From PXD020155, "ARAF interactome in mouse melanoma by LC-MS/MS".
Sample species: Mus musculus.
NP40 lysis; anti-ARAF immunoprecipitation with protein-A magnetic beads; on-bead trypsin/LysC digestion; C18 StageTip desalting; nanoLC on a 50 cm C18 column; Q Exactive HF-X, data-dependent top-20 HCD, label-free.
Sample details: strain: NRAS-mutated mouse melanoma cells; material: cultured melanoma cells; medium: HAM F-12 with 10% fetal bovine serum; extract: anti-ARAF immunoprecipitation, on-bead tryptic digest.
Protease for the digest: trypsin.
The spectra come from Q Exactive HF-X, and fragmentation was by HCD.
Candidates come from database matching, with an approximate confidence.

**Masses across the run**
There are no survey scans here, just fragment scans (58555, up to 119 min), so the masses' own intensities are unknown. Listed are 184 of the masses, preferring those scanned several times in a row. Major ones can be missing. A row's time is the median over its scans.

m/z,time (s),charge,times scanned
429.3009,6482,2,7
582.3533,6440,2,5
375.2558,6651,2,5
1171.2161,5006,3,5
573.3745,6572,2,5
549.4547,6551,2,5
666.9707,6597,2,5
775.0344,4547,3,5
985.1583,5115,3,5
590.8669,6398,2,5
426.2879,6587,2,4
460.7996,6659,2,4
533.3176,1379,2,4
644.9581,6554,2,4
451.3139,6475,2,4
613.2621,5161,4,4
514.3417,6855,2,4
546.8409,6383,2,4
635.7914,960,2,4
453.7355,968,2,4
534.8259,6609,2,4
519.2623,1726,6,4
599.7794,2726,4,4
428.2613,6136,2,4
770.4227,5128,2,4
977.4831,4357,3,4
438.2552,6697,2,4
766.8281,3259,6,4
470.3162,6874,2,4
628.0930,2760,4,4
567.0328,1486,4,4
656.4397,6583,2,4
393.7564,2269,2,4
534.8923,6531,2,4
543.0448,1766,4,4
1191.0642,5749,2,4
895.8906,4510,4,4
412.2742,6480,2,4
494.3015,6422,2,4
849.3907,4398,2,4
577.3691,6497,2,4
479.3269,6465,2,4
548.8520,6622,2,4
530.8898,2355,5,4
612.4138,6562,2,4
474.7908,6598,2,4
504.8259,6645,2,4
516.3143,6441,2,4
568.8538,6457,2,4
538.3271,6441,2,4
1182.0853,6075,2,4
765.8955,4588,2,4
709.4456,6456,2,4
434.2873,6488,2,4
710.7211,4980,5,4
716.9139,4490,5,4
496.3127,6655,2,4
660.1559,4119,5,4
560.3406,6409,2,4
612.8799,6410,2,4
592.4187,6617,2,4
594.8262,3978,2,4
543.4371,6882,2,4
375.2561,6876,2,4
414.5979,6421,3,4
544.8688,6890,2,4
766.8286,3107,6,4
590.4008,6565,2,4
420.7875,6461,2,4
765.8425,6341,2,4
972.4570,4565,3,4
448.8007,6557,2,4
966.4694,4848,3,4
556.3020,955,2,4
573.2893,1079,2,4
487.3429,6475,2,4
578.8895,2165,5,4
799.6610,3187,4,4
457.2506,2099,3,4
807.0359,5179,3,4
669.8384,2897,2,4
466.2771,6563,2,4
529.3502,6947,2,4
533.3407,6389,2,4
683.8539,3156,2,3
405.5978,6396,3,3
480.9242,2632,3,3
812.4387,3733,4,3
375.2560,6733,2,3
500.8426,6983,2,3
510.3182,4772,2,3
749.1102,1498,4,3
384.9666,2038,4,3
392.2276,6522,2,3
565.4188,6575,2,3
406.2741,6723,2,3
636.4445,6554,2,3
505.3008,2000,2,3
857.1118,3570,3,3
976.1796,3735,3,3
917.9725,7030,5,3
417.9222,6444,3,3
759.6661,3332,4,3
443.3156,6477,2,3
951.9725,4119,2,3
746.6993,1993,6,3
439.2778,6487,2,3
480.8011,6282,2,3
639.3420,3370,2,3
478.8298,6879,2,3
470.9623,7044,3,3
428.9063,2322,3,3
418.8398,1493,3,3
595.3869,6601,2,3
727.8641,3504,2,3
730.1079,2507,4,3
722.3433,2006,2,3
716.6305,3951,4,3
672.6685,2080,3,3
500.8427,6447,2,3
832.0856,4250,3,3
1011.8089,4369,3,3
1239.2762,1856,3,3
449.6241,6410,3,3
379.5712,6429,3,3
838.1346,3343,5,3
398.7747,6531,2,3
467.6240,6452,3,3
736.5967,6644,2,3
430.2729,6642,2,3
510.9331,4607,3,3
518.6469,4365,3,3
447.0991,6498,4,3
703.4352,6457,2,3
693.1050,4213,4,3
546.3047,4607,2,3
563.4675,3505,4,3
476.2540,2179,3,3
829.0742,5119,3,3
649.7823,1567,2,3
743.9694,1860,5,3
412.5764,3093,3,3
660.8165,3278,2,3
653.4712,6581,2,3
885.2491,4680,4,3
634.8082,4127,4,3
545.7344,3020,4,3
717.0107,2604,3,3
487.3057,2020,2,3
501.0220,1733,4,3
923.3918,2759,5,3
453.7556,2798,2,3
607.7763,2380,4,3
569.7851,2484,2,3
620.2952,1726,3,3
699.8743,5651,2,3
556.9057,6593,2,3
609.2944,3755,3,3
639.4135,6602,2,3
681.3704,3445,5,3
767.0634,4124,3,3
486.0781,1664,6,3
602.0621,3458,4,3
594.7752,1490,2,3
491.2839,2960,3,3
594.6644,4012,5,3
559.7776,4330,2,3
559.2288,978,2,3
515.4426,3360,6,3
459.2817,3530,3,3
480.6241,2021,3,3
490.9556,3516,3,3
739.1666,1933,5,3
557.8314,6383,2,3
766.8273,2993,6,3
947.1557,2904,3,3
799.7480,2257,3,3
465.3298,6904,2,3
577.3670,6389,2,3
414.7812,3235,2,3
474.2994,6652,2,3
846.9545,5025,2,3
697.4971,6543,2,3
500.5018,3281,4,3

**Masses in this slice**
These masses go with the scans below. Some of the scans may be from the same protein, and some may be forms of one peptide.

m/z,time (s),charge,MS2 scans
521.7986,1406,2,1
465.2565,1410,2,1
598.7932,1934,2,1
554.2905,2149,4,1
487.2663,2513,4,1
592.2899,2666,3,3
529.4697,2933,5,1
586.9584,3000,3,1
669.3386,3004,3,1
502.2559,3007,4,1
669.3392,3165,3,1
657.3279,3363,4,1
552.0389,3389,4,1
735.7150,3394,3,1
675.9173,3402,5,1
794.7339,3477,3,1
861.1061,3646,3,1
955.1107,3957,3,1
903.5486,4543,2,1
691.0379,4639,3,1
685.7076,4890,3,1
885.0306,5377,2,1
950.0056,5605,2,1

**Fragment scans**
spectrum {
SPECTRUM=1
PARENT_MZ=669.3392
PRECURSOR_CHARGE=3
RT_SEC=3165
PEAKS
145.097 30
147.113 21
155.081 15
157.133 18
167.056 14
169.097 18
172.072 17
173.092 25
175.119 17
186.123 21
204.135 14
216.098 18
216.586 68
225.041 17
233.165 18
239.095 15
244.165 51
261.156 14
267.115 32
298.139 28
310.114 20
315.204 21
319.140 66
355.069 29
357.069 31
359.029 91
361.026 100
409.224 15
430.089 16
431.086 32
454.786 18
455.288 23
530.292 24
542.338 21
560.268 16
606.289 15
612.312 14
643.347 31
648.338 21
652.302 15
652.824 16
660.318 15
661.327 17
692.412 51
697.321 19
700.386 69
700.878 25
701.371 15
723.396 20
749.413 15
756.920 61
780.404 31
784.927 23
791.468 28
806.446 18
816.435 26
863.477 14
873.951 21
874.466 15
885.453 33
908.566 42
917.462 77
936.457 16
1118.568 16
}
Labelled peaks: y1+ +R = 175.119; y3+ +FS = 409.224; y6+ +GII = 692.412; y7+ +V = 791.468; y12++ = 723.396; y14++ +AD = 816.435; y15++ +D = 873.951; y16++ +S = 917.462; b2+ +AT = 173.092; b2-H2O+ = 155.081; a2+ = 145.097
Interpretation: ATSDADLKEHM[+15.9949]VGIIFSR, very likely
Source protein: E3 ubiquitin-protein ligase MYCBP2 (Mycbp2, Q7TPH6)

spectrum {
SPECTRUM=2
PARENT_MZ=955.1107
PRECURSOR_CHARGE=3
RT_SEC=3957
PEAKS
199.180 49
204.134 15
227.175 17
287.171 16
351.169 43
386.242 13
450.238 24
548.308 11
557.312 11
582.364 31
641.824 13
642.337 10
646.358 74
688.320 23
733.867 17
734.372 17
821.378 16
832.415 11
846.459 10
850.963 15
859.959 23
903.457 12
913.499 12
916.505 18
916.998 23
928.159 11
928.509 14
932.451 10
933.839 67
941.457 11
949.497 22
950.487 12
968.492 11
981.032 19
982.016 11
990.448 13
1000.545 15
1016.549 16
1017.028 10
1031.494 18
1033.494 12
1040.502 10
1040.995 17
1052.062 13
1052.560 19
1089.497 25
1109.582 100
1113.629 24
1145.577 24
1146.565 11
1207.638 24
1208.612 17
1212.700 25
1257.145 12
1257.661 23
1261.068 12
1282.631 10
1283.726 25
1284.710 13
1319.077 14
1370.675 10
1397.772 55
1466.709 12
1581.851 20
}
Labelled peaks: y6+ = 688.320; y17++ = 990.448; y19++ +PT = 1089.497; y24++ = 1319.077; b2+ +LI = 227.175; y17-H3PO4++ = 941.457; y19-H3PO4++ = 1040.502; a2+ = 199.180; y19-H3PO4++ iso1 = 1040.995
Interpretation: LISGDAEPTPEQEEKALLS[+79.9663]SPEGEEK, long shot or LISGDAEPTPEQEEKALLSS[+79.9663]PEGEEK, long shot
Source protein: E3 ubiquitin-protein ligase MYCBP2 (Mycbp2, Q7TPH6), if the peptide is right

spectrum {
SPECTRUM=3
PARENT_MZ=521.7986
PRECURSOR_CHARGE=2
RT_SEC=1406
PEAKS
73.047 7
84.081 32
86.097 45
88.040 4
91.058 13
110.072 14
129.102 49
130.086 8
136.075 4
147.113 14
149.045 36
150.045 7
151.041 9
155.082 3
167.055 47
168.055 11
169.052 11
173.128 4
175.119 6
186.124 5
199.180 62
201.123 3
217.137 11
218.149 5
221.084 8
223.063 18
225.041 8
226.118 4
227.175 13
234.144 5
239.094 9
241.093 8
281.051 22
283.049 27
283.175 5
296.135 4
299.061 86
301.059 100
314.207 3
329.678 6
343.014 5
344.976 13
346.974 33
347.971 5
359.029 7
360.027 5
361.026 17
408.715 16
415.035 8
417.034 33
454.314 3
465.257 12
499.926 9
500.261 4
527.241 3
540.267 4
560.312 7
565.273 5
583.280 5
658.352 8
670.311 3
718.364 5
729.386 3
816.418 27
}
Labelled peaks: y1+ +K = 147.113; y2+ +S = 234.144; y6+ = 658.352; y6++ = 329.678; y7+ +A = 729.386; y8+ +S = 816.418; y8++ = 408.715; y9++ +I = 465.257; b2+ +LI = 227.175; b3+ +S = 314.207; y1-H2O+ = 129.102; y1-NH3+ = 130.086; a2+ = 199.180; internal SAH = 296.135; immonium K-NH3 = 84.081; immonium L/I = 86.097; immonium H = 110.072
Interpretation: LISAHSSLSK, near certain
Source protein: E3 ubiquitin-protein ligase MYCBP2 (Mycbp2, Q7TPH6)

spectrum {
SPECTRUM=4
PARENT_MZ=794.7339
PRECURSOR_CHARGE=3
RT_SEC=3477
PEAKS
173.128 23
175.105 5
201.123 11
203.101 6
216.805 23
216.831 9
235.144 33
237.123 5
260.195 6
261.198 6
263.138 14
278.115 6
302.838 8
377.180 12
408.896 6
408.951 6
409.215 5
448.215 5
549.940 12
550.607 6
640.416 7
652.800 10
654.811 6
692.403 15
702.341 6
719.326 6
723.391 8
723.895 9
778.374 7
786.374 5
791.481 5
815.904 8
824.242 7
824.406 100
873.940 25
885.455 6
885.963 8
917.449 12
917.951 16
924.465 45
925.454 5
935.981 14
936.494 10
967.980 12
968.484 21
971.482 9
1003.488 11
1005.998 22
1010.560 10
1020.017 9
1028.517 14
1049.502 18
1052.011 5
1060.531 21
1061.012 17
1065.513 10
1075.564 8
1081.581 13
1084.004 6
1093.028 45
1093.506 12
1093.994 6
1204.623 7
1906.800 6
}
Against scan 1, this peptide measures about 376.18 Da heavier. The peaks in common include that scan's y3+, y6+, y7+, y12++, y15++ and y16++.
Labelled peaks: y3+ +FSR = 409.215; y6+ +GII = 692.403; y7+ +V = 791.481; y9+ +HM[+15.9949] = 1075.564; y10+ +E = 1204.623; y12++ +LK = 723.391; y15++ +DAD = 873.940; y16++ +S = 917.449; y17++ +T = 967.980; y18++ +A = 1003.488; y19++ +N = 1060.531; b2+ +VY = 263.138; b3+ +N = 377.180; b4+ +A = 448.215; b19++ = 1061.012; y16-CH4SO++ = 885.455; y17-CH4SO++ = 935.981; y19-CH4SO++ = 1028.517; b19-H2O++ = 1052.011; a2+ = 235.144; y12++ iso1 = 723.895; y16-CH4SO++ iso1 = 885.963; y16++ iso1 = 917.951; y17++ iso1 = 968.484
Interpretation: VYNATSDADLKEHM[+15.9949]VGIIFSR, near certain
Source protein: E3 ubiquitin-protein ligase MYCBP2 (Mycbp2, Q7TPH6)

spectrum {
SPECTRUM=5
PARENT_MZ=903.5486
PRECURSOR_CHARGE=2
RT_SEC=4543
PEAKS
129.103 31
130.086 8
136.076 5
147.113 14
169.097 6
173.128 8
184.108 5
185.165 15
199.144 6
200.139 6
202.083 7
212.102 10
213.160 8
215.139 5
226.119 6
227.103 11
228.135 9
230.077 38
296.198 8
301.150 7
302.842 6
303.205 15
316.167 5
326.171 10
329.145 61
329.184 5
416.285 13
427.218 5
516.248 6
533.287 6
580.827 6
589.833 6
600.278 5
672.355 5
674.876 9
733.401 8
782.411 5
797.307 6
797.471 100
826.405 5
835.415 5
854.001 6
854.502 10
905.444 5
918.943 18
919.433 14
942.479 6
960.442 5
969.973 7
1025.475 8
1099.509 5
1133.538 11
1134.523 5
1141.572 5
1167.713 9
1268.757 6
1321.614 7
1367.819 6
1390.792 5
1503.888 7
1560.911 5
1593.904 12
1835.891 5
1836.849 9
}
Labelled peaks: y1+ +K = 147.113; y3+ +GV = 303.205; y4+ +I = 416.285; y11+ = 1167.713; y12+ +T = 1268.757; y13+ +V = 1367.819; y15+ +PE = 1593.904; y15++ = 797.471; y16++ +L = 854.001; b2+ +VL = 213.160; b13+ = 1390.792; b14+ +I = 1503.888; b15+ +G = 1560.911; y1-H2O+ = 129.103; y1-NH3+ = 130.086; a2+ = 185.165; internal PEV = 326.171; internal PEVT = 427.218; y16++ iso1 = 854.502
Interpretation: VLPEVTPNRLASIIGVK, near certain
Source protein: E3 ubiquitin-protein ligase MYCBP2 (Mycbp2, Q7TPH6)

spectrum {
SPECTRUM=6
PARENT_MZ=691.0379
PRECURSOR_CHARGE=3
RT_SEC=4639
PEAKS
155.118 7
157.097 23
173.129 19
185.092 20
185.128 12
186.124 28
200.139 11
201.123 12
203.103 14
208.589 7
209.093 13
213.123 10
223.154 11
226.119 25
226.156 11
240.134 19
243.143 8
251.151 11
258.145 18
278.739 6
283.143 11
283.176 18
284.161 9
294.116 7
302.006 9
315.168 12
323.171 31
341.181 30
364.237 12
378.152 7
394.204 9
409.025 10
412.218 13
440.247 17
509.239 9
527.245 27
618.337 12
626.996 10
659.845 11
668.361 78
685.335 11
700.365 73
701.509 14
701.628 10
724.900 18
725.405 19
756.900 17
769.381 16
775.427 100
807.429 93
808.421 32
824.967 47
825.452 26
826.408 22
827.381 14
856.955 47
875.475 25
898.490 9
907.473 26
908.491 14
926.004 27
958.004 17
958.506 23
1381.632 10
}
Labelled peaks: y11++ = 700.365; y12++ +L = 756.900; y13++ +T = 807.429; y14++ +V = 856.955; y15++ +T = 907.473; y16++ +T = 958.004; b2+ +GV = 157.097; b3+ +T = 258.145; y11-CH4SO++ = 668.361; y12-CH4SO++ = 724.900; y13-CH4SO++ = 775.427; y15-H2O++ = 898.490; y16-CH4SO++ = 926.004; b3-H2O+ = 240.134; b4-H2O+ = 341.181; b5-H2O+ = 440.247; y12-CH4SO++ iso1 = 725.405; y16++ iso1 = 958.506
Interpretation: GVTTVTLPM[+15.9949]IFNSSYLRR, very likely
Source protein: E3 ubiquitin-protein ligase MYCBP2 (Mycbp2, Q7TPH6)

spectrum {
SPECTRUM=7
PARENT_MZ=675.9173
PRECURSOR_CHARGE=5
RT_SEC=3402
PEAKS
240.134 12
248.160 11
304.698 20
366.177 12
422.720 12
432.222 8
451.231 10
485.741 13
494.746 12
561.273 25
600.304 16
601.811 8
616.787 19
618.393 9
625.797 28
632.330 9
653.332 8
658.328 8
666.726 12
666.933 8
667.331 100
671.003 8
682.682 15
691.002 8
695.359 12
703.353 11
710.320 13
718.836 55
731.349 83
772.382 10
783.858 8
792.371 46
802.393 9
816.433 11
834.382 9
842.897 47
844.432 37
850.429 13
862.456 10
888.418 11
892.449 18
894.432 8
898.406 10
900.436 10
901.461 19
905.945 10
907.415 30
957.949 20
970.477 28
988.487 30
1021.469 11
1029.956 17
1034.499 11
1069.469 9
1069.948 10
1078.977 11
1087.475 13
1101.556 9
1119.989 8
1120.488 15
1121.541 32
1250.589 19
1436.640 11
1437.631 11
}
Labelled peaks: y2+ +TK = 248.160; y5+ +KNK = 618.393; y7+ +ED = 862.456; y9+ +GD = 1034.499; y10+ +S = 1121.541; y10++ = 561.273; y11+ +E = 1250.589; y11++ = 625.797; y12+ +W = 1436.640; y12++ = 718.836; y13++ +F = 792.371; y14++ +T = 842.897; y15++ +E = 907.415; y16++ +T = 957.949; y18++ +GS = 1029.956; y19++ +D = 1087.475; b4+ = 432.222; b6+ +PA = 600.304; b7+ +M = 731.349; b7++ = 366.177; b8+ +I = 844.432; b8++ = 422.720; b9+ +G = 901.461; b9++ = 451.231; b10+ +S = 988.487; b10++ = 494.746; b11+ +L = 1101.556; b12++ +T = 601.811; y11-H2O++ = 616.787; y12-NH3++ = 710.320; y13-NH3++ = 783.858; y14-NH3++ = 834.382; y15-H2O++ = 898.406; y19-NH3++ = 1078.977; b10-H2O+ = 970.477; b10-H2O++ = 485.741; b18-NH3++ = 888.418; a7+ = 703.353; a8+ = 816.433; y12+ iso1 = 1437.631
Interpretation: TSSRPAMIGSLTDGSTETFWESGDEDKNKTK, near certain
Source protein: E3 ubiquitin-protein ligase MYCBP2 (Mycbp2, Q7TPH6)

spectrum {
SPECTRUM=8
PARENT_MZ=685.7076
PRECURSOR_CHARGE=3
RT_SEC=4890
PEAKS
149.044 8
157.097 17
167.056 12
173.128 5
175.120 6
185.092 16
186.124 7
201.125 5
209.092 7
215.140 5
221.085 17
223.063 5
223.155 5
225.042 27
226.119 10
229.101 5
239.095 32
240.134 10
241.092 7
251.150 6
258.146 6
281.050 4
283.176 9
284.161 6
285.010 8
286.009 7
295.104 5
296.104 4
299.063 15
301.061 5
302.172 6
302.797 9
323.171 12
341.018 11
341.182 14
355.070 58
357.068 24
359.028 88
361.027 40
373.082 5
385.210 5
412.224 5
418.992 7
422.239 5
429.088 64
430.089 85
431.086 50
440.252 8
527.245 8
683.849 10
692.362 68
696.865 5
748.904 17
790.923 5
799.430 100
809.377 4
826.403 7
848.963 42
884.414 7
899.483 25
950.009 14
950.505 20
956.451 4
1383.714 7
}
Against scan 6, the neutral mass is about 15.99 Da lighter. Shared peaks include that scan's b2+ and b3+. Moved by the same mass, divided by the ion's charge: that scan's y11++ to 692.362, y12++ to 748.904, y13++ to 799.430, y14++ to 848.963, y15++ to 899.483.
Labelled peaks: y1+ +R = 175.120; y11+ = 1383.714; y11++ = 692.362; y12++ +L = 748.904; y13++ +T = 799.430; y14++ +V = 848.963; y15++ +T = 899.483; y16++ +T = 950.009; b2+ +GV = 157.097; b3+ +T = 258.146; y11-NH3++ = 683.849; b3-H2O+ = 240.134; b4-H2O+ = 341.182; b5-H2O+ = 440.252; internal VTT-H2O = 284.161; internal VTT = 302.172; y16++ iso1 = 950.505
Interpretation: GVTTVTLPMIFNSSYLRR, very likely
Source protein: E3 ubiquitin-protein ligase MYCBP2 (Mycbp2, Q7TPH6)

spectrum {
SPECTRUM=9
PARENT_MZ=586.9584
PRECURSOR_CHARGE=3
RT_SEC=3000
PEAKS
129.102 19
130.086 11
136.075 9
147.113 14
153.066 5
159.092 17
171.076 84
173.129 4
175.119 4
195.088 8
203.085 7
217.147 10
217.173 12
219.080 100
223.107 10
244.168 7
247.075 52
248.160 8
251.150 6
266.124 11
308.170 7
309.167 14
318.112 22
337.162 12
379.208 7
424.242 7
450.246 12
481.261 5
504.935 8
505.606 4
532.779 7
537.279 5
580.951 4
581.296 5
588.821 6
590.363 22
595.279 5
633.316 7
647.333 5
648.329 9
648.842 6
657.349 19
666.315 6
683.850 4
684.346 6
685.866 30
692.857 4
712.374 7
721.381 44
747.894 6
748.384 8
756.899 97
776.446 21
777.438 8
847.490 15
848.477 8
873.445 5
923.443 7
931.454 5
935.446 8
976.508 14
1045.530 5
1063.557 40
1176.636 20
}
Labelled peaks: y1+ +K = 147.113; y2+ +T = 248.160; y5+ +SRV = 590.363; y6+ +W = 776.446; y7++ +A = 424.242; y9+ +SE = 1063.557; y10+ +L = 1176.636; y10++ = 588.821; y11++ +H = 657.349; y12++ +G = 685.866; y13++ +A = 721.381; y14++ +A = 756.899; y14+++ = 504.935; b2+ +DM = 247.075; b3+ +A = 318.112; y1-H2O+ = 129.102; y1-NH3+ = 130.086; y11-NH3++ = 648.842; y13-H2O++ = 712.374; y14-H2O++ = 747.894; y14-NH3++ = 748.384; a2+ = 219.080; prec-H2O+++ = 580.951; internal GH = 195.088; internal MA = 203.085; internal HL = 251.150; internal AGH = 266.124; internal GHL = 308.170; internal AAGH = 337.162; internal AGHL = 379.208; immonium W = 159.092
Interpretation: DMAAGHLSEAWSRVTK, near certain
Source protein: E3 ubiquitin-protein ligase MYCBP2 (Mycbp2, Q7TPH6)

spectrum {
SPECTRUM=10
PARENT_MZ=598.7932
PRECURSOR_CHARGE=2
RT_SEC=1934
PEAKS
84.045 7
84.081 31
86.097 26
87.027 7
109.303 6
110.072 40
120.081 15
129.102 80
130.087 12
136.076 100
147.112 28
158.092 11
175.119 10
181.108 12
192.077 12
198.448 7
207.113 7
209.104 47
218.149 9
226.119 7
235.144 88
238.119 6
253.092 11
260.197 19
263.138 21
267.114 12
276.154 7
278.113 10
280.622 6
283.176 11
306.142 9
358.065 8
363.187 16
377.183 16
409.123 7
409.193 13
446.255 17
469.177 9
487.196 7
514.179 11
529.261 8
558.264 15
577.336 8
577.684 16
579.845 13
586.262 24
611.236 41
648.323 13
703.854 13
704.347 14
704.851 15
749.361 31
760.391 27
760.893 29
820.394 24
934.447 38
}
Labelled peaks: y1+ +K = 147.112; y2+ +L = 260.197; y4+ +AD = 446.255; y6+ +SD = 648.323; y7+ +T = 749.361; y8+ +A = 820.394; y9+ +N = 934.447; b2+ +VY = 263.138; b3+ +N = 377.183; y1-H2O+ = 129.102; y1-NH3+ = 130.087; a2+ = 235.144; immonium K-NH3 = 84.081; immonium L/I = 86.097; immonium Y = 136.076
Interpretation: VYNATSDADLK, near certain
Source protein: E3 ubiquitin-protein ligase MYCBP2 (Mycbp2, Q7TPH6)

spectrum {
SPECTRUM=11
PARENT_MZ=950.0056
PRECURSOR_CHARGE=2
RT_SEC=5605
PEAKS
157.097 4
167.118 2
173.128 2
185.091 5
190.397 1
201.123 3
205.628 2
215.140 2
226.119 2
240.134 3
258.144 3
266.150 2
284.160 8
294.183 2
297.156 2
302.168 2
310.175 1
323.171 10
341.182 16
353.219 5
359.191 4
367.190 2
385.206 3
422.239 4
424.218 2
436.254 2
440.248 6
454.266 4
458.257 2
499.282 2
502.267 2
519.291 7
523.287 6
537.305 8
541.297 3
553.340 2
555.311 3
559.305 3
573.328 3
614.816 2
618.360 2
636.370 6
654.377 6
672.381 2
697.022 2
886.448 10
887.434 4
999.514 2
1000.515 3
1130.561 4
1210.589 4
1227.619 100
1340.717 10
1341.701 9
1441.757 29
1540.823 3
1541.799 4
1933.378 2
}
Against scan 8, the neutral mass is about 156.10 Da lighter. The peaks in common include that scan's b2+ and b3+. Shifted by that mass: that scan's y11+ to 1227.619 (y10+ here).
Labelled peaks: y7+ = 886.448; y8+ +I = 999.514; y9+ +M = 1130.561; y10+ +P = 1227.619; y11+ +L = 1340.717; y12+ +T = 1441.757; y13+ +V = 1540.823; b2+ +GV = 157.097; b3+ +T = 258.144; b4+ +T = 359.191; b5+ +V = 458.257; b6+ +T = 559.305; b7+ +L = 672.381; y10-NH3+ = 1210.589; b3-H2O+ = 240.134; b4-H2O+ = 341.182; b5-H2O+ = 440.248; b6-H2O+ = 541.297; b7-H2O+ = 654.377; internal VT-CO = 173.128; internal VT = 201.123; internal TL = 215.140; internal VTT-H2O = 284.160; internal VTT = 302.168
Interpretation: GVTTVTLPMIFNSSYLR, near certain
Source protein: E3 ubiquitin-protein ligase MYCBP2 (Mycbp2, Q7TPH6)

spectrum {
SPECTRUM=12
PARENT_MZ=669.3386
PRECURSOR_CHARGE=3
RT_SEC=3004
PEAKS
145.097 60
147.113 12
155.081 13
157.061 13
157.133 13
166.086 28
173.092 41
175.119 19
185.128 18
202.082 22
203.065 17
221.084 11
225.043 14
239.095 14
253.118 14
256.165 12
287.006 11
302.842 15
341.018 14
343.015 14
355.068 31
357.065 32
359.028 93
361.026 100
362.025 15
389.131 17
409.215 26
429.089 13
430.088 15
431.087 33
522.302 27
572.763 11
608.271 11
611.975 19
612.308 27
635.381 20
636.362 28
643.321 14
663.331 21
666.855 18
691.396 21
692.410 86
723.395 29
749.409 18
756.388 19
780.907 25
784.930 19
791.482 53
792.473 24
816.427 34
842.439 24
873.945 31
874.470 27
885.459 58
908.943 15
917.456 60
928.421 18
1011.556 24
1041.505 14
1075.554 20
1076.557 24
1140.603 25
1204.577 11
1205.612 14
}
The same precursor as scan 1, but 3 min earlier. Recurring here: scan 1's y1+, y3+, y6+, y7+, y12++, y14++, y15++ and y16++.
Labelled peaks: y1+ +R = 175.119; y3+ +FS = 409.215; y4+ +I = 522.302; y5+ +I = 635.381; y6+ +G = 692.410; y7+ +V = 791.482; y9+ +HM[+15.9949] = 1075.554; y11++ +KE = 666.855; y12++ +L = 723.395; y13++ +D = 780.907; y14++ +A = 816.427; y15++ +D = 873.945; y16++ +S = 917.456; y16+++ = 611.975; b2+ +AT = 173.092; b11++ = 608.271; y10-CH4SO+ = 1140.603; y12-CH4SO++ = 691.396; y16-CH4SO++ = 885.459; y16-NH3++ = 908.943; b2-H2O+ = 155.081; a2+ = 145.097; prec-H2O+++ = 663.331; internal SDAD = 389.131; y16+++ iso1 = 612.308; y9+ iso1 = 1076.557
Interpretation: ATSDADLKEHM[+15.9949]VGIIFSR, near certain
Source protein: E3 ubiquitin-protein ligase MYCBP2 (Mycbp2, Q7TPH6)

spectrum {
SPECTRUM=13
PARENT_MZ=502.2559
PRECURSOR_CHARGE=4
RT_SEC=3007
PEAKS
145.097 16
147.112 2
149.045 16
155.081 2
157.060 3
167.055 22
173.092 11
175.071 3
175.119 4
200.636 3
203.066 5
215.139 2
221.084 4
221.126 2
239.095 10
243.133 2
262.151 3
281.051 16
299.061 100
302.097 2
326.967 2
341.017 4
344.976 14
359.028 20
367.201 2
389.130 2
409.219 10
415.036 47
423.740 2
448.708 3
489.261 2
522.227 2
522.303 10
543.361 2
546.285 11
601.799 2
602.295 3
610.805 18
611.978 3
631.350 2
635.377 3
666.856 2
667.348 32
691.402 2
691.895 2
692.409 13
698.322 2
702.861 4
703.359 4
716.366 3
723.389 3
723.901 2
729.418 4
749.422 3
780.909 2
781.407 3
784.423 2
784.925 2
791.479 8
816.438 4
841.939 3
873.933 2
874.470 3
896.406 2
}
The same neutral mass as scan 12, in a different charge state and at about the same time. Shared peaks include that scan's y6+, y7+, y11++, y12++, y13++, y14++, y15++ and y16+++.
Labelled peaks: y1+ +R = 175.119; y2+ +S = 262.151; y3+ +F = 409.219; y4+ +I = 522.303; y5+ +I = 635.377; y6+ +G = 692.409; y7+ +V = 791.479; y11++ = 666.856; y12++ +L = 723.389; y13++ +D = 780.909; y14++ +A = 816.438; y15++ +D = 873.933; y16+++ +S = 611.978; b2+ +AT = 173.092; y12-CH4SO++ = 691.402; b2-H2O+ = 155.081; a2+ = 145.097; y13++ iso1 = 781.407
Interpretation: ATSDADLKEHM[+15.9949]VGIIFSR, near certain
Source protein: E3 ubiquitin-protein ligase MYCBP2 (Mycbp2, Q7TPH6)

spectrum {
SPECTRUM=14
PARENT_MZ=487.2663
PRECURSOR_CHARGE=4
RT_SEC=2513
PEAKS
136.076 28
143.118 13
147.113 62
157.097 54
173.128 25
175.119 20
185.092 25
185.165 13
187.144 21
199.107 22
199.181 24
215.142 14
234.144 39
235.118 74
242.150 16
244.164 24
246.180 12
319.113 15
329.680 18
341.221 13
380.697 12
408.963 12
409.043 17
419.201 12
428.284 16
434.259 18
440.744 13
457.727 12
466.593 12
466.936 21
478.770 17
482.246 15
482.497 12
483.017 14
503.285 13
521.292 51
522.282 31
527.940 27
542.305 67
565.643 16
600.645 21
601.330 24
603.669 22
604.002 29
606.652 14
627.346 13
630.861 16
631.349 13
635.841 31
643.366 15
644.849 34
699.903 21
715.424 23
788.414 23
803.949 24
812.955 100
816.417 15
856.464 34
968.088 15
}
Relative to scan 3, the neutral mass is about 903.45 Da heavier. The peaks in common include that scan's y1+, y2+, y6++ and y8+.
Labelled peaks: y1+ +K = 147.113; y2+ +S = 234.144; y4+ +SL = 434.259; y5+ +S = 521.292; y6++ +H = 329.680; y8+ +SA = 816.417; y12++ = 643.366; y13++ +L = 699.903; y13+++ = 466.936; y15++ +PE = 812.955; y15+++ = 542.305; y16++ +S = 856.464; y17+++ +P = 603.669; b2+ +HP = 235.118; b4+ +SP = 419.201; b12++ = 644.849; b17+++ = 600.645; y5-H2O+ = 503.285; y15-H2O++ = 803.949; b12-H2O++ = 635.841; prec-NH3++++ = 483.017; internal PS-CO = 157.097; internal PS = 185.092; y17+++ iso1 = 604.002
Interpretation: HPSPELSRLISAHSSLSK, near certain
Source protein: E3 ubiquitin-protein ligase MYCBP2 (Mycbp2, Q7TPH6)

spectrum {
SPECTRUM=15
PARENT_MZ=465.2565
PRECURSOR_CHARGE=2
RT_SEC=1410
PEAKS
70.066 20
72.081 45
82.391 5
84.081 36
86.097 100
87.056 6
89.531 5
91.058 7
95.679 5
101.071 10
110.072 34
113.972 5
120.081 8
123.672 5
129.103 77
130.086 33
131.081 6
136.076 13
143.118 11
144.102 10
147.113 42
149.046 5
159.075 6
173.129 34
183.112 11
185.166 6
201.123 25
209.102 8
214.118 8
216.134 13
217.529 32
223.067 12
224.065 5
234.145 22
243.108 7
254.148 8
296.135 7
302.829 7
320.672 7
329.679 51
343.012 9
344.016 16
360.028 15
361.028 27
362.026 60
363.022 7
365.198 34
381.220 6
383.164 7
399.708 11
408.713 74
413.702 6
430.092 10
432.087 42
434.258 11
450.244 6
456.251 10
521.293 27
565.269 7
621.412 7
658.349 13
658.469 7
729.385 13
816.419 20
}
Against scan 3, this peptide measures about 113.08 Da lighter. Recurring here: scan 3's y1+, y2+, y6+, y6++, y7+, y8+ and y8++. Moved by the same mass: that scan's b3+ to 201.123 (b2+ here).
Labelled peaks: y1+ +K = 147.113; y2+ +S = 234.145; y4+ +SL = 434.258; y5+ +S = 521.293; y6+ +H = 658.349; y6++ = 329.679; y7+ +A = 729.385; y7++ = 365.198; y8+ +S = 816.419; y8++ = 408.713; b2+ +IS = 201.123; y1-H2O+ = 129.103; y1-NH3+ = 130.086; y2-H2O+ = 216.134; y6-H2O++ = 320.672; y8-H2O++ = 399.708; b2-H2O+ = 183.112; b3-H2O+ = 254.148; b6-H2O+ = 565.269; a2+ = 173.129; prec-H2O++ = 456.251; internal SA-CO = 131.081; internal SA = 159.075; internal AH = 209.102; internal SAH = 296.135; internal SAHS = 383.164; immonium K-NH3 = 84.081; immonium L/I = 86.097; immonium H = 110.072
Interpretation: ISAHSSLSK, near certain
Source protein: E3 ubiquitin-protein ligase MYCBP2 (Mycbp2, Q7TPH6)

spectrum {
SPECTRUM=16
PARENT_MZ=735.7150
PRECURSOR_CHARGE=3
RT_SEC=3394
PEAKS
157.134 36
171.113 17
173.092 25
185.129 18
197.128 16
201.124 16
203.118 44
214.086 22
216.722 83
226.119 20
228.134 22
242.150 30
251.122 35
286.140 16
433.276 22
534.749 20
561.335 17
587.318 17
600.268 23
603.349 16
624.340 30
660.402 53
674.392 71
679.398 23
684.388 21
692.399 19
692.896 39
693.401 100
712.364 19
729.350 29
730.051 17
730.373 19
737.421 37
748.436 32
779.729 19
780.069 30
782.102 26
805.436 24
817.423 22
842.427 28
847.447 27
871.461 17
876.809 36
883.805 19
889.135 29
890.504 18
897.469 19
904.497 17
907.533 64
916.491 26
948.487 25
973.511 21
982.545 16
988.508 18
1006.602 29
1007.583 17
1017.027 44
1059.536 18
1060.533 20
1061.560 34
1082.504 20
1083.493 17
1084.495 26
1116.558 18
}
Against scan 1, this peptide measures about 199.13 Da heavier. Shared peaks include that scan's b2+. Moved by the same mass, divided by the ion's charge: scan 1's y15++ to 973.511 (y17++ here), y16++ to 1017.027 (y18++ here).
Labelled peaks: y5+ = 624.340; y6+ +I = 737.421; y8+ +GI = 907.533; y9+ +V = 1006.602; y17++ = 973.511; y18++ +S = 1017.027; b2+ +AT = 173.092; b10++ = 534.749; b11++ +M = 600.268; y8-NH3+ = 890.504; y15-H2O++ = 871.461
Interpretation: ATSDADLKEHMVGIIFSRSK, very likely
Source protein: E3 ubiquitin-protein ligase MYCBP2 (Mycbp2, Q7TPH6)

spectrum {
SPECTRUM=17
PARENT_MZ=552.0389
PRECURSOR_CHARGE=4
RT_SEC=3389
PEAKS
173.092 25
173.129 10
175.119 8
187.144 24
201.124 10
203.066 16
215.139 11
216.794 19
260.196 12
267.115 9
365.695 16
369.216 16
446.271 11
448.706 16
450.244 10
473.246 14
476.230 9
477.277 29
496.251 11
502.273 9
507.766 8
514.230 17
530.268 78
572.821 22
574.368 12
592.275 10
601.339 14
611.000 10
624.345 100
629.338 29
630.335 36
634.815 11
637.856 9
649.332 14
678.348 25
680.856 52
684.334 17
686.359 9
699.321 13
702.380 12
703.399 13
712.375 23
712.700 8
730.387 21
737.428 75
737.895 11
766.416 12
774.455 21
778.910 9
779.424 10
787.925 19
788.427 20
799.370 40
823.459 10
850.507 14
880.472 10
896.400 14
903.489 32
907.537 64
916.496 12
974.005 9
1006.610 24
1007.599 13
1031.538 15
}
Same neutral mass as scan 16, in a different charge state and at about the same time. The peaks in common include scan 16's b2+, y5+, y6+, y8+ and y9+.
Labelled peaks: y4+ = 477.277; y5+ +F = 624.345; y6+ +I = 737.428; y6++ = 369.216; y7+ +I = 850.507; y8+ +G = 907.537; y9+ +V = 1006.610; y11++ +HM = 637.856; y12++ +E = 702.380; y13++ +K = 766.416; y15++ +DL = 880.472; y16+++ +A = 611.000; y17+++ +D = 649.332; y18+++ +S = 678.348; b2+ +AT = 173.092; y11-NH3++ = 629.338
Interpretation: ATSDADLKEHMVGIIFSRSK, near certain
Source protein: E3 ubiquitin-protein ligase MYCBP2 (Mycbp2, Q7TPH6)
Probable second peptide in the scan: RSTQGVTLTDLQEAEKTIGR/4 at m/z 551.55, with y1+ = 175.119; y4+ = 446.271; b4+ = 473.246; b5+ = 530.268; y5+ = 574.368; b7+ = 730.387; y8+ = 903.489; y9+ = 1031.538

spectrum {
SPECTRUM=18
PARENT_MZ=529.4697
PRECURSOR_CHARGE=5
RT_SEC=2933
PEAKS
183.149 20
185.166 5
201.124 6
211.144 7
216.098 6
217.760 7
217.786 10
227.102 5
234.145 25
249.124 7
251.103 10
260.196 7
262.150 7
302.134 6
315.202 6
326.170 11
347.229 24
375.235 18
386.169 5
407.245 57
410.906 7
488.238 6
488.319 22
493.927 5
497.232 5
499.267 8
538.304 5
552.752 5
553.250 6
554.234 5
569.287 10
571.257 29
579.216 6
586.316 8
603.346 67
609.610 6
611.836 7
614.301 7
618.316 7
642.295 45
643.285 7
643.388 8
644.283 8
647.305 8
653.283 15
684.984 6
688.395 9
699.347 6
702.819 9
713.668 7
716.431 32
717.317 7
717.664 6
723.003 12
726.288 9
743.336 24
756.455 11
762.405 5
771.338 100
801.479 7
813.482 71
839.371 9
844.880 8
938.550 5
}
Labelled peaks: y2+ +SK = 234.145; y3+ +L = 347.229; y6+ +NNI = 688.395; y7+ +I = 801.479; y8+ +H = 938.550; y9++ +H = 538.304; y10++ +F = 611.836; b2+ +QS = 216.098; b8++ = 497.232; b5-NH3+ = 579.216; b6-NH3+ = 726.288; b7-NH3+ = 839.371; b9-NH3++ = 552.752; b11-NH3++ = 653.283; b12-NH3++ = 702.819; b14-NH3++ = 844.880; b9-NH3++ iso1 = 553.250
Interpretation: QSDHQFLHQSNVFHHINNILSK, very likely
Source protein: E3 ubiquitin-protein ligase MYCBP2 (Mycbp2, Q7TPH6)
Probable second peptide in the scan: NGRGGEAEPLDLSLR/3 at m/z 528.61, with y3+ = 375.235; y4+ = 488.319; b6+ = 571.257; y5+ = 603.346; b7+ = 642.295; y6+ = 716.431; b8+ = 771.338; y7+ = 813.482

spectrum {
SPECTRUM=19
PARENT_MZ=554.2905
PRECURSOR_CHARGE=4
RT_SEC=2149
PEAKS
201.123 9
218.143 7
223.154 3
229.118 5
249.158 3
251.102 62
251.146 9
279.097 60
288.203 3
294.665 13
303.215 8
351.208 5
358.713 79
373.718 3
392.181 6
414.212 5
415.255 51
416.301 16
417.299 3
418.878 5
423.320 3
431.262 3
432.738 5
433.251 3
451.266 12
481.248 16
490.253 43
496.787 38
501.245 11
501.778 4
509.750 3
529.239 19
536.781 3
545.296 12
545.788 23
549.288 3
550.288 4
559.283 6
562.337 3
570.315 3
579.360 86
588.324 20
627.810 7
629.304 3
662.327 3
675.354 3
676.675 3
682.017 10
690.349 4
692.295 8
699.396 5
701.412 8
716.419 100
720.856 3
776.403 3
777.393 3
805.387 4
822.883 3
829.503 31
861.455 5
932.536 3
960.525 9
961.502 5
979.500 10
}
Labelled peaks: y4+ = 431.262; y9++ = 509.750; y10++ +V = 559.283; y11++ +H = 627.810; y11+++ = 418.878; y13++ +SV = 720.856; y18+++ = 682.017; b6+ = 675.354; b8+ +VS = 861.455; b9+ +V = 960.525; b10++ +H = 549.288; y9-NH3++ = 501.245; y10-H2O++ = 550.288; a9+ = 932.536
Interpretation: GINARYVSVHVDNSRDLGNK, very likely
Source protein: E3 ubiquitin-protein ligase MYCBP2 (Mycbp2, Q7TPH6)
Probable second peptide in the scan: DYLHYIRK/2 at m/z 554.30, with b2+ = 279.097; y2+ = 303.215; b3+ = 392.181; y3+ = 416.301; b4+ = 529.239; y4+ = 579.360; y5+ = 716.419; b6+ = 805.387; y6+ = 829.503

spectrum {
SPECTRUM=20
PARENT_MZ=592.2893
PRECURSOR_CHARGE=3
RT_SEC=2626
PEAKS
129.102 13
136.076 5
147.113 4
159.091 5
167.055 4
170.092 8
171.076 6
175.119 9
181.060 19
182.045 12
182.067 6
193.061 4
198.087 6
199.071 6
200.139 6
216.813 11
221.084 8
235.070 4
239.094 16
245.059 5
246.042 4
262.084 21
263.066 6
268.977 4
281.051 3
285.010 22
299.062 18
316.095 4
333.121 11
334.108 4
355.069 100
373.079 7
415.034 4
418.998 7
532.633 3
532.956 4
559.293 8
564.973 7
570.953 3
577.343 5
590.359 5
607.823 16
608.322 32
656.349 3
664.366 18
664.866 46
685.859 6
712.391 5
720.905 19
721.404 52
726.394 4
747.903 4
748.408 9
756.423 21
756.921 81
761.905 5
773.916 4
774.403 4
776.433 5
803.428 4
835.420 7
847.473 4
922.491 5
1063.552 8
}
Relative to scan 9, this peptide measures about 15.99 Da heavier. The peaks in common include that scan's y1+, y5+, y6+, y9+ and y12++. Shifted by that mass: that scan's b2+ to 263.066, b3+ to 334.108.
Labelled peaks: y1+ +K = 147.113; y5+ = 590.359; y6+ +W = 776.433; y7+ +A = 847.473; y9+ +SE = 1063.552; y12++ +GHL = 685.859; b2+ +DM[+15.9949] = 263.066; b3+ +A = 334.108; y1-H2O+ = 129.102; y14-H2O++ = 747.903; b2-CH4SO+ = 199.071; b2-H2O+ = 245.059; b3-H2O+ = 316.095; a2+ = 235.070; prec-CH4SO+++ = 570.953; immonium W = 159.091
Interpretation: DM[+15.9949]AAGHLSEAWSRVTK, very likely
Source protein: E3 ubiquitin-protein ligase MYCBP2 (Mycbp2, Q7TPH6)

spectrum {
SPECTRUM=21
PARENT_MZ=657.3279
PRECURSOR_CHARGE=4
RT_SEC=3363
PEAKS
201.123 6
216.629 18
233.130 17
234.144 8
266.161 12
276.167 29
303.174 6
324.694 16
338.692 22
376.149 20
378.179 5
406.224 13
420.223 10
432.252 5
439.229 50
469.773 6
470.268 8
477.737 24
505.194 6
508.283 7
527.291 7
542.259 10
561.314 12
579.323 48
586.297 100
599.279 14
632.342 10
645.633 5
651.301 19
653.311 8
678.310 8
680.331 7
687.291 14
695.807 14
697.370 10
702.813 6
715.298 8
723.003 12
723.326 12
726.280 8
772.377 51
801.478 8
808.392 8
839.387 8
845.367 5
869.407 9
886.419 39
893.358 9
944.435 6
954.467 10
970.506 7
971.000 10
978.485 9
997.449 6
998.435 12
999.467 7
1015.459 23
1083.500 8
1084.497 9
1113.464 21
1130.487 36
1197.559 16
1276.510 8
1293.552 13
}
Labelled peaks: y2+ +SK = 234.144; y7+ = 801.478; y8++ +H = 469.773; y13+++ = 508.283; b6+ = 726.280; b12++ = 702.813; b18+++ = 723.003
Interpretation: [-17.0265]-QSDHQFLHQSNVFHHINNILSK, very likely
Source protein: E3 ubiquitin-protein ligase MYCBP2 (Mycbp2, Q7TPH6)

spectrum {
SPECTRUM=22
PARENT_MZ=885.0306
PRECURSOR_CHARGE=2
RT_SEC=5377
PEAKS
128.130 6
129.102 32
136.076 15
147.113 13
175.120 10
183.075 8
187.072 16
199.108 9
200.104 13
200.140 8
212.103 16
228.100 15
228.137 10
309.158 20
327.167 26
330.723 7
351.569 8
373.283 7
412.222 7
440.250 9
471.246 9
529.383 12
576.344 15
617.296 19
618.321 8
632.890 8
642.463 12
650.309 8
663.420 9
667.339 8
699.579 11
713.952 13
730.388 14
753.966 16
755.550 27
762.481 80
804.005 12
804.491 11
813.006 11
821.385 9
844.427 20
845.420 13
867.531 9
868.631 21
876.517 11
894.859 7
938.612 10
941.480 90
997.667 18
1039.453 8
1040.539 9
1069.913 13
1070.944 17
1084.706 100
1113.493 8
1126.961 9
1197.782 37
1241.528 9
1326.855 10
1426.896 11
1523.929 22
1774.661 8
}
Labelled peaks: y1+ +K = 147.113; y3+ +LI = 373.283; y4+ +R = 529.383; y5+ +I = 642.463; y6+ +I = 755.550; y7+ +I = 868.631; y8+ +E = 997.667; y9+ +S = 1084.706; y10+ +I = 1197.782; y11++ +Q = 663.420; y12+ +T = 1426.896; y12++ = 713.952; y13+ +P = 1523.929; y13++ = 762.481; y14++ +T = 813.006; y1-H2O+ = 129.102; y13-NH3++ = 753.966; y14-H2O++ = 804.005; y14-NH3++ = 804.491; b3-H2O+ = 228.100; b7-H2O+ = 667.339; prec-NH3++ = 876.517; internal TP = 199.108; internal PTQ-H2O = 309.158; internal PTQ = 327.167; internal PTQI = 440.250
Interpretation: GSTPTQISEIIIRLIK, near certain
Source protein: E3 ubiquitin-protein ligase MYCBP2 (Mycbp2, Q7TPH6)

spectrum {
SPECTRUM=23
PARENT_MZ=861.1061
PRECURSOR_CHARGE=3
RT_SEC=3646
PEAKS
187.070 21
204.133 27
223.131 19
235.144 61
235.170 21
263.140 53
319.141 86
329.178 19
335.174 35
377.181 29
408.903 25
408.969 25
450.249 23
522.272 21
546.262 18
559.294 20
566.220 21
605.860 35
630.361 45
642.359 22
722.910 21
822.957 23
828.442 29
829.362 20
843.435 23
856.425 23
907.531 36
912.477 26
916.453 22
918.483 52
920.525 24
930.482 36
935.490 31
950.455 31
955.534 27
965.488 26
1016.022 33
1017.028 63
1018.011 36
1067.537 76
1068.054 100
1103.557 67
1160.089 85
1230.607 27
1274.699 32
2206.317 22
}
Relative to scan 4, the neutral mass is about 199.12 Da heavier. Recurring here: that scan's b2+ and b3+. Shifted by that mass, divided by the ion's charge: scan 4's y9+ to 1274.699 (y11+ here), y12++ to 822.957 (y14++ here), y16++ to 1017.028 (y18++ here), y17++ to 1067.537 (y19++ here), y19++ to 1160.089 (y21++ here).
Labelled peaks: y8+ = 907.531; y11+ +HMV = 1274.699; y14++ +LKE = 822.957; y18++ = 1017.028; y19++ +T = 1067.537; y21++ +NA = 1160.089; b2+ +VY = 263.140; b3+ +N = 377.181; a2+ = 235.144
Interpretation: VYNATSDADLKEHMVGIIFSRSK, very likely
Source protein: E3 ubiquitin-protein ligase MYCBP2 (Mycbp2, Q7TPH6)

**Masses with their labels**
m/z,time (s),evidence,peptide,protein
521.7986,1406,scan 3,LISAHSSLSK,Mycbp2
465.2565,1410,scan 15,ISAHSSLSK,Mycbp2
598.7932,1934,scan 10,VYNATSDADLK,Mycbp2
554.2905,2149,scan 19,GINARYVSVHVDNSRDLGNK,Mycbp2
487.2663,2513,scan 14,HPSPELSRLISAHSSLSK,Mycbp2
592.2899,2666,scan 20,DM[+15.9949]AAGHLSEAWSRVTK,Mycbp2
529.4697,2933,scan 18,QSDHQFLHQSNVFHHINNILSK,Mycbp2
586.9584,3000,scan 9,DMAAGHLSEAWSRVTK,Mycbp2
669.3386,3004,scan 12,ATSDADLKEHM[+15.9949]VGIIFSR,Mycbp2
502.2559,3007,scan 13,ATSDADLKEHM[+15.9949]VGIIFSR,Mycbp2
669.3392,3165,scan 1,ATSDADLKEHM[+15.9949]VGIIFSR,Mycbp2
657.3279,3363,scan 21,[-17.0265]-QSDHQFLHQSNVFHHINNILSK,Mycbp2
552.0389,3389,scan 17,ATSDADLKEHMVGIIFSRSK,Mycbp2
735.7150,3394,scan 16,ATSDADLKEHMVGIIFSRSK,Mycbp2
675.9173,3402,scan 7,TSSRPAMIGSLTDGSTETFWESGDEDKNKTK,Mycbp2
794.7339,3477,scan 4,VYNATSDADLKEHM[+15.9949]VGIIFSR,Mycbp2
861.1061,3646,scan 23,VYNATSDADLKEHMVGIIFSRSK,Mycbp2
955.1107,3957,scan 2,LISGDAEPTPEQEEKALLS[+79.9663]SPEGEEK (only a guess),"Mycbp2, if the peptide is right"
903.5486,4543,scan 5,VLPEVTPNRLASIIGVK,Mycbp2
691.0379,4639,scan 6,GVTTVTLPM[+15.9949]IFNSSYLRR,Mycbp2
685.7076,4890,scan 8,GVTTVTLPMIFNSSYLRR,Mycbp2
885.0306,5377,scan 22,GSTPTQISEIIIRLIK,Mycbp2
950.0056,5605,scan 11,GVTTVTLPMIFNSSYLR,Mycbp2

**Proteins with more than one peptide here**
- Scans 1, 3, 4, 5, 6, 7, 8, 9, 10, 11, 12, 13, 14, 15, 16, 17, 18, 19, 20, 21, 22 and 23: 16 peptides of E3 ubiquitin-protein ligase MYCBP2 (Mycbp2, Q7TPH6). These scans cover residues 3588-3605, 3758-3779, 3821-3851, 3860-3879, 4010-4032, 4136-4152, 4210-4227 and 4236-4267 of its 4749 residues. Scan 2 may belong here too.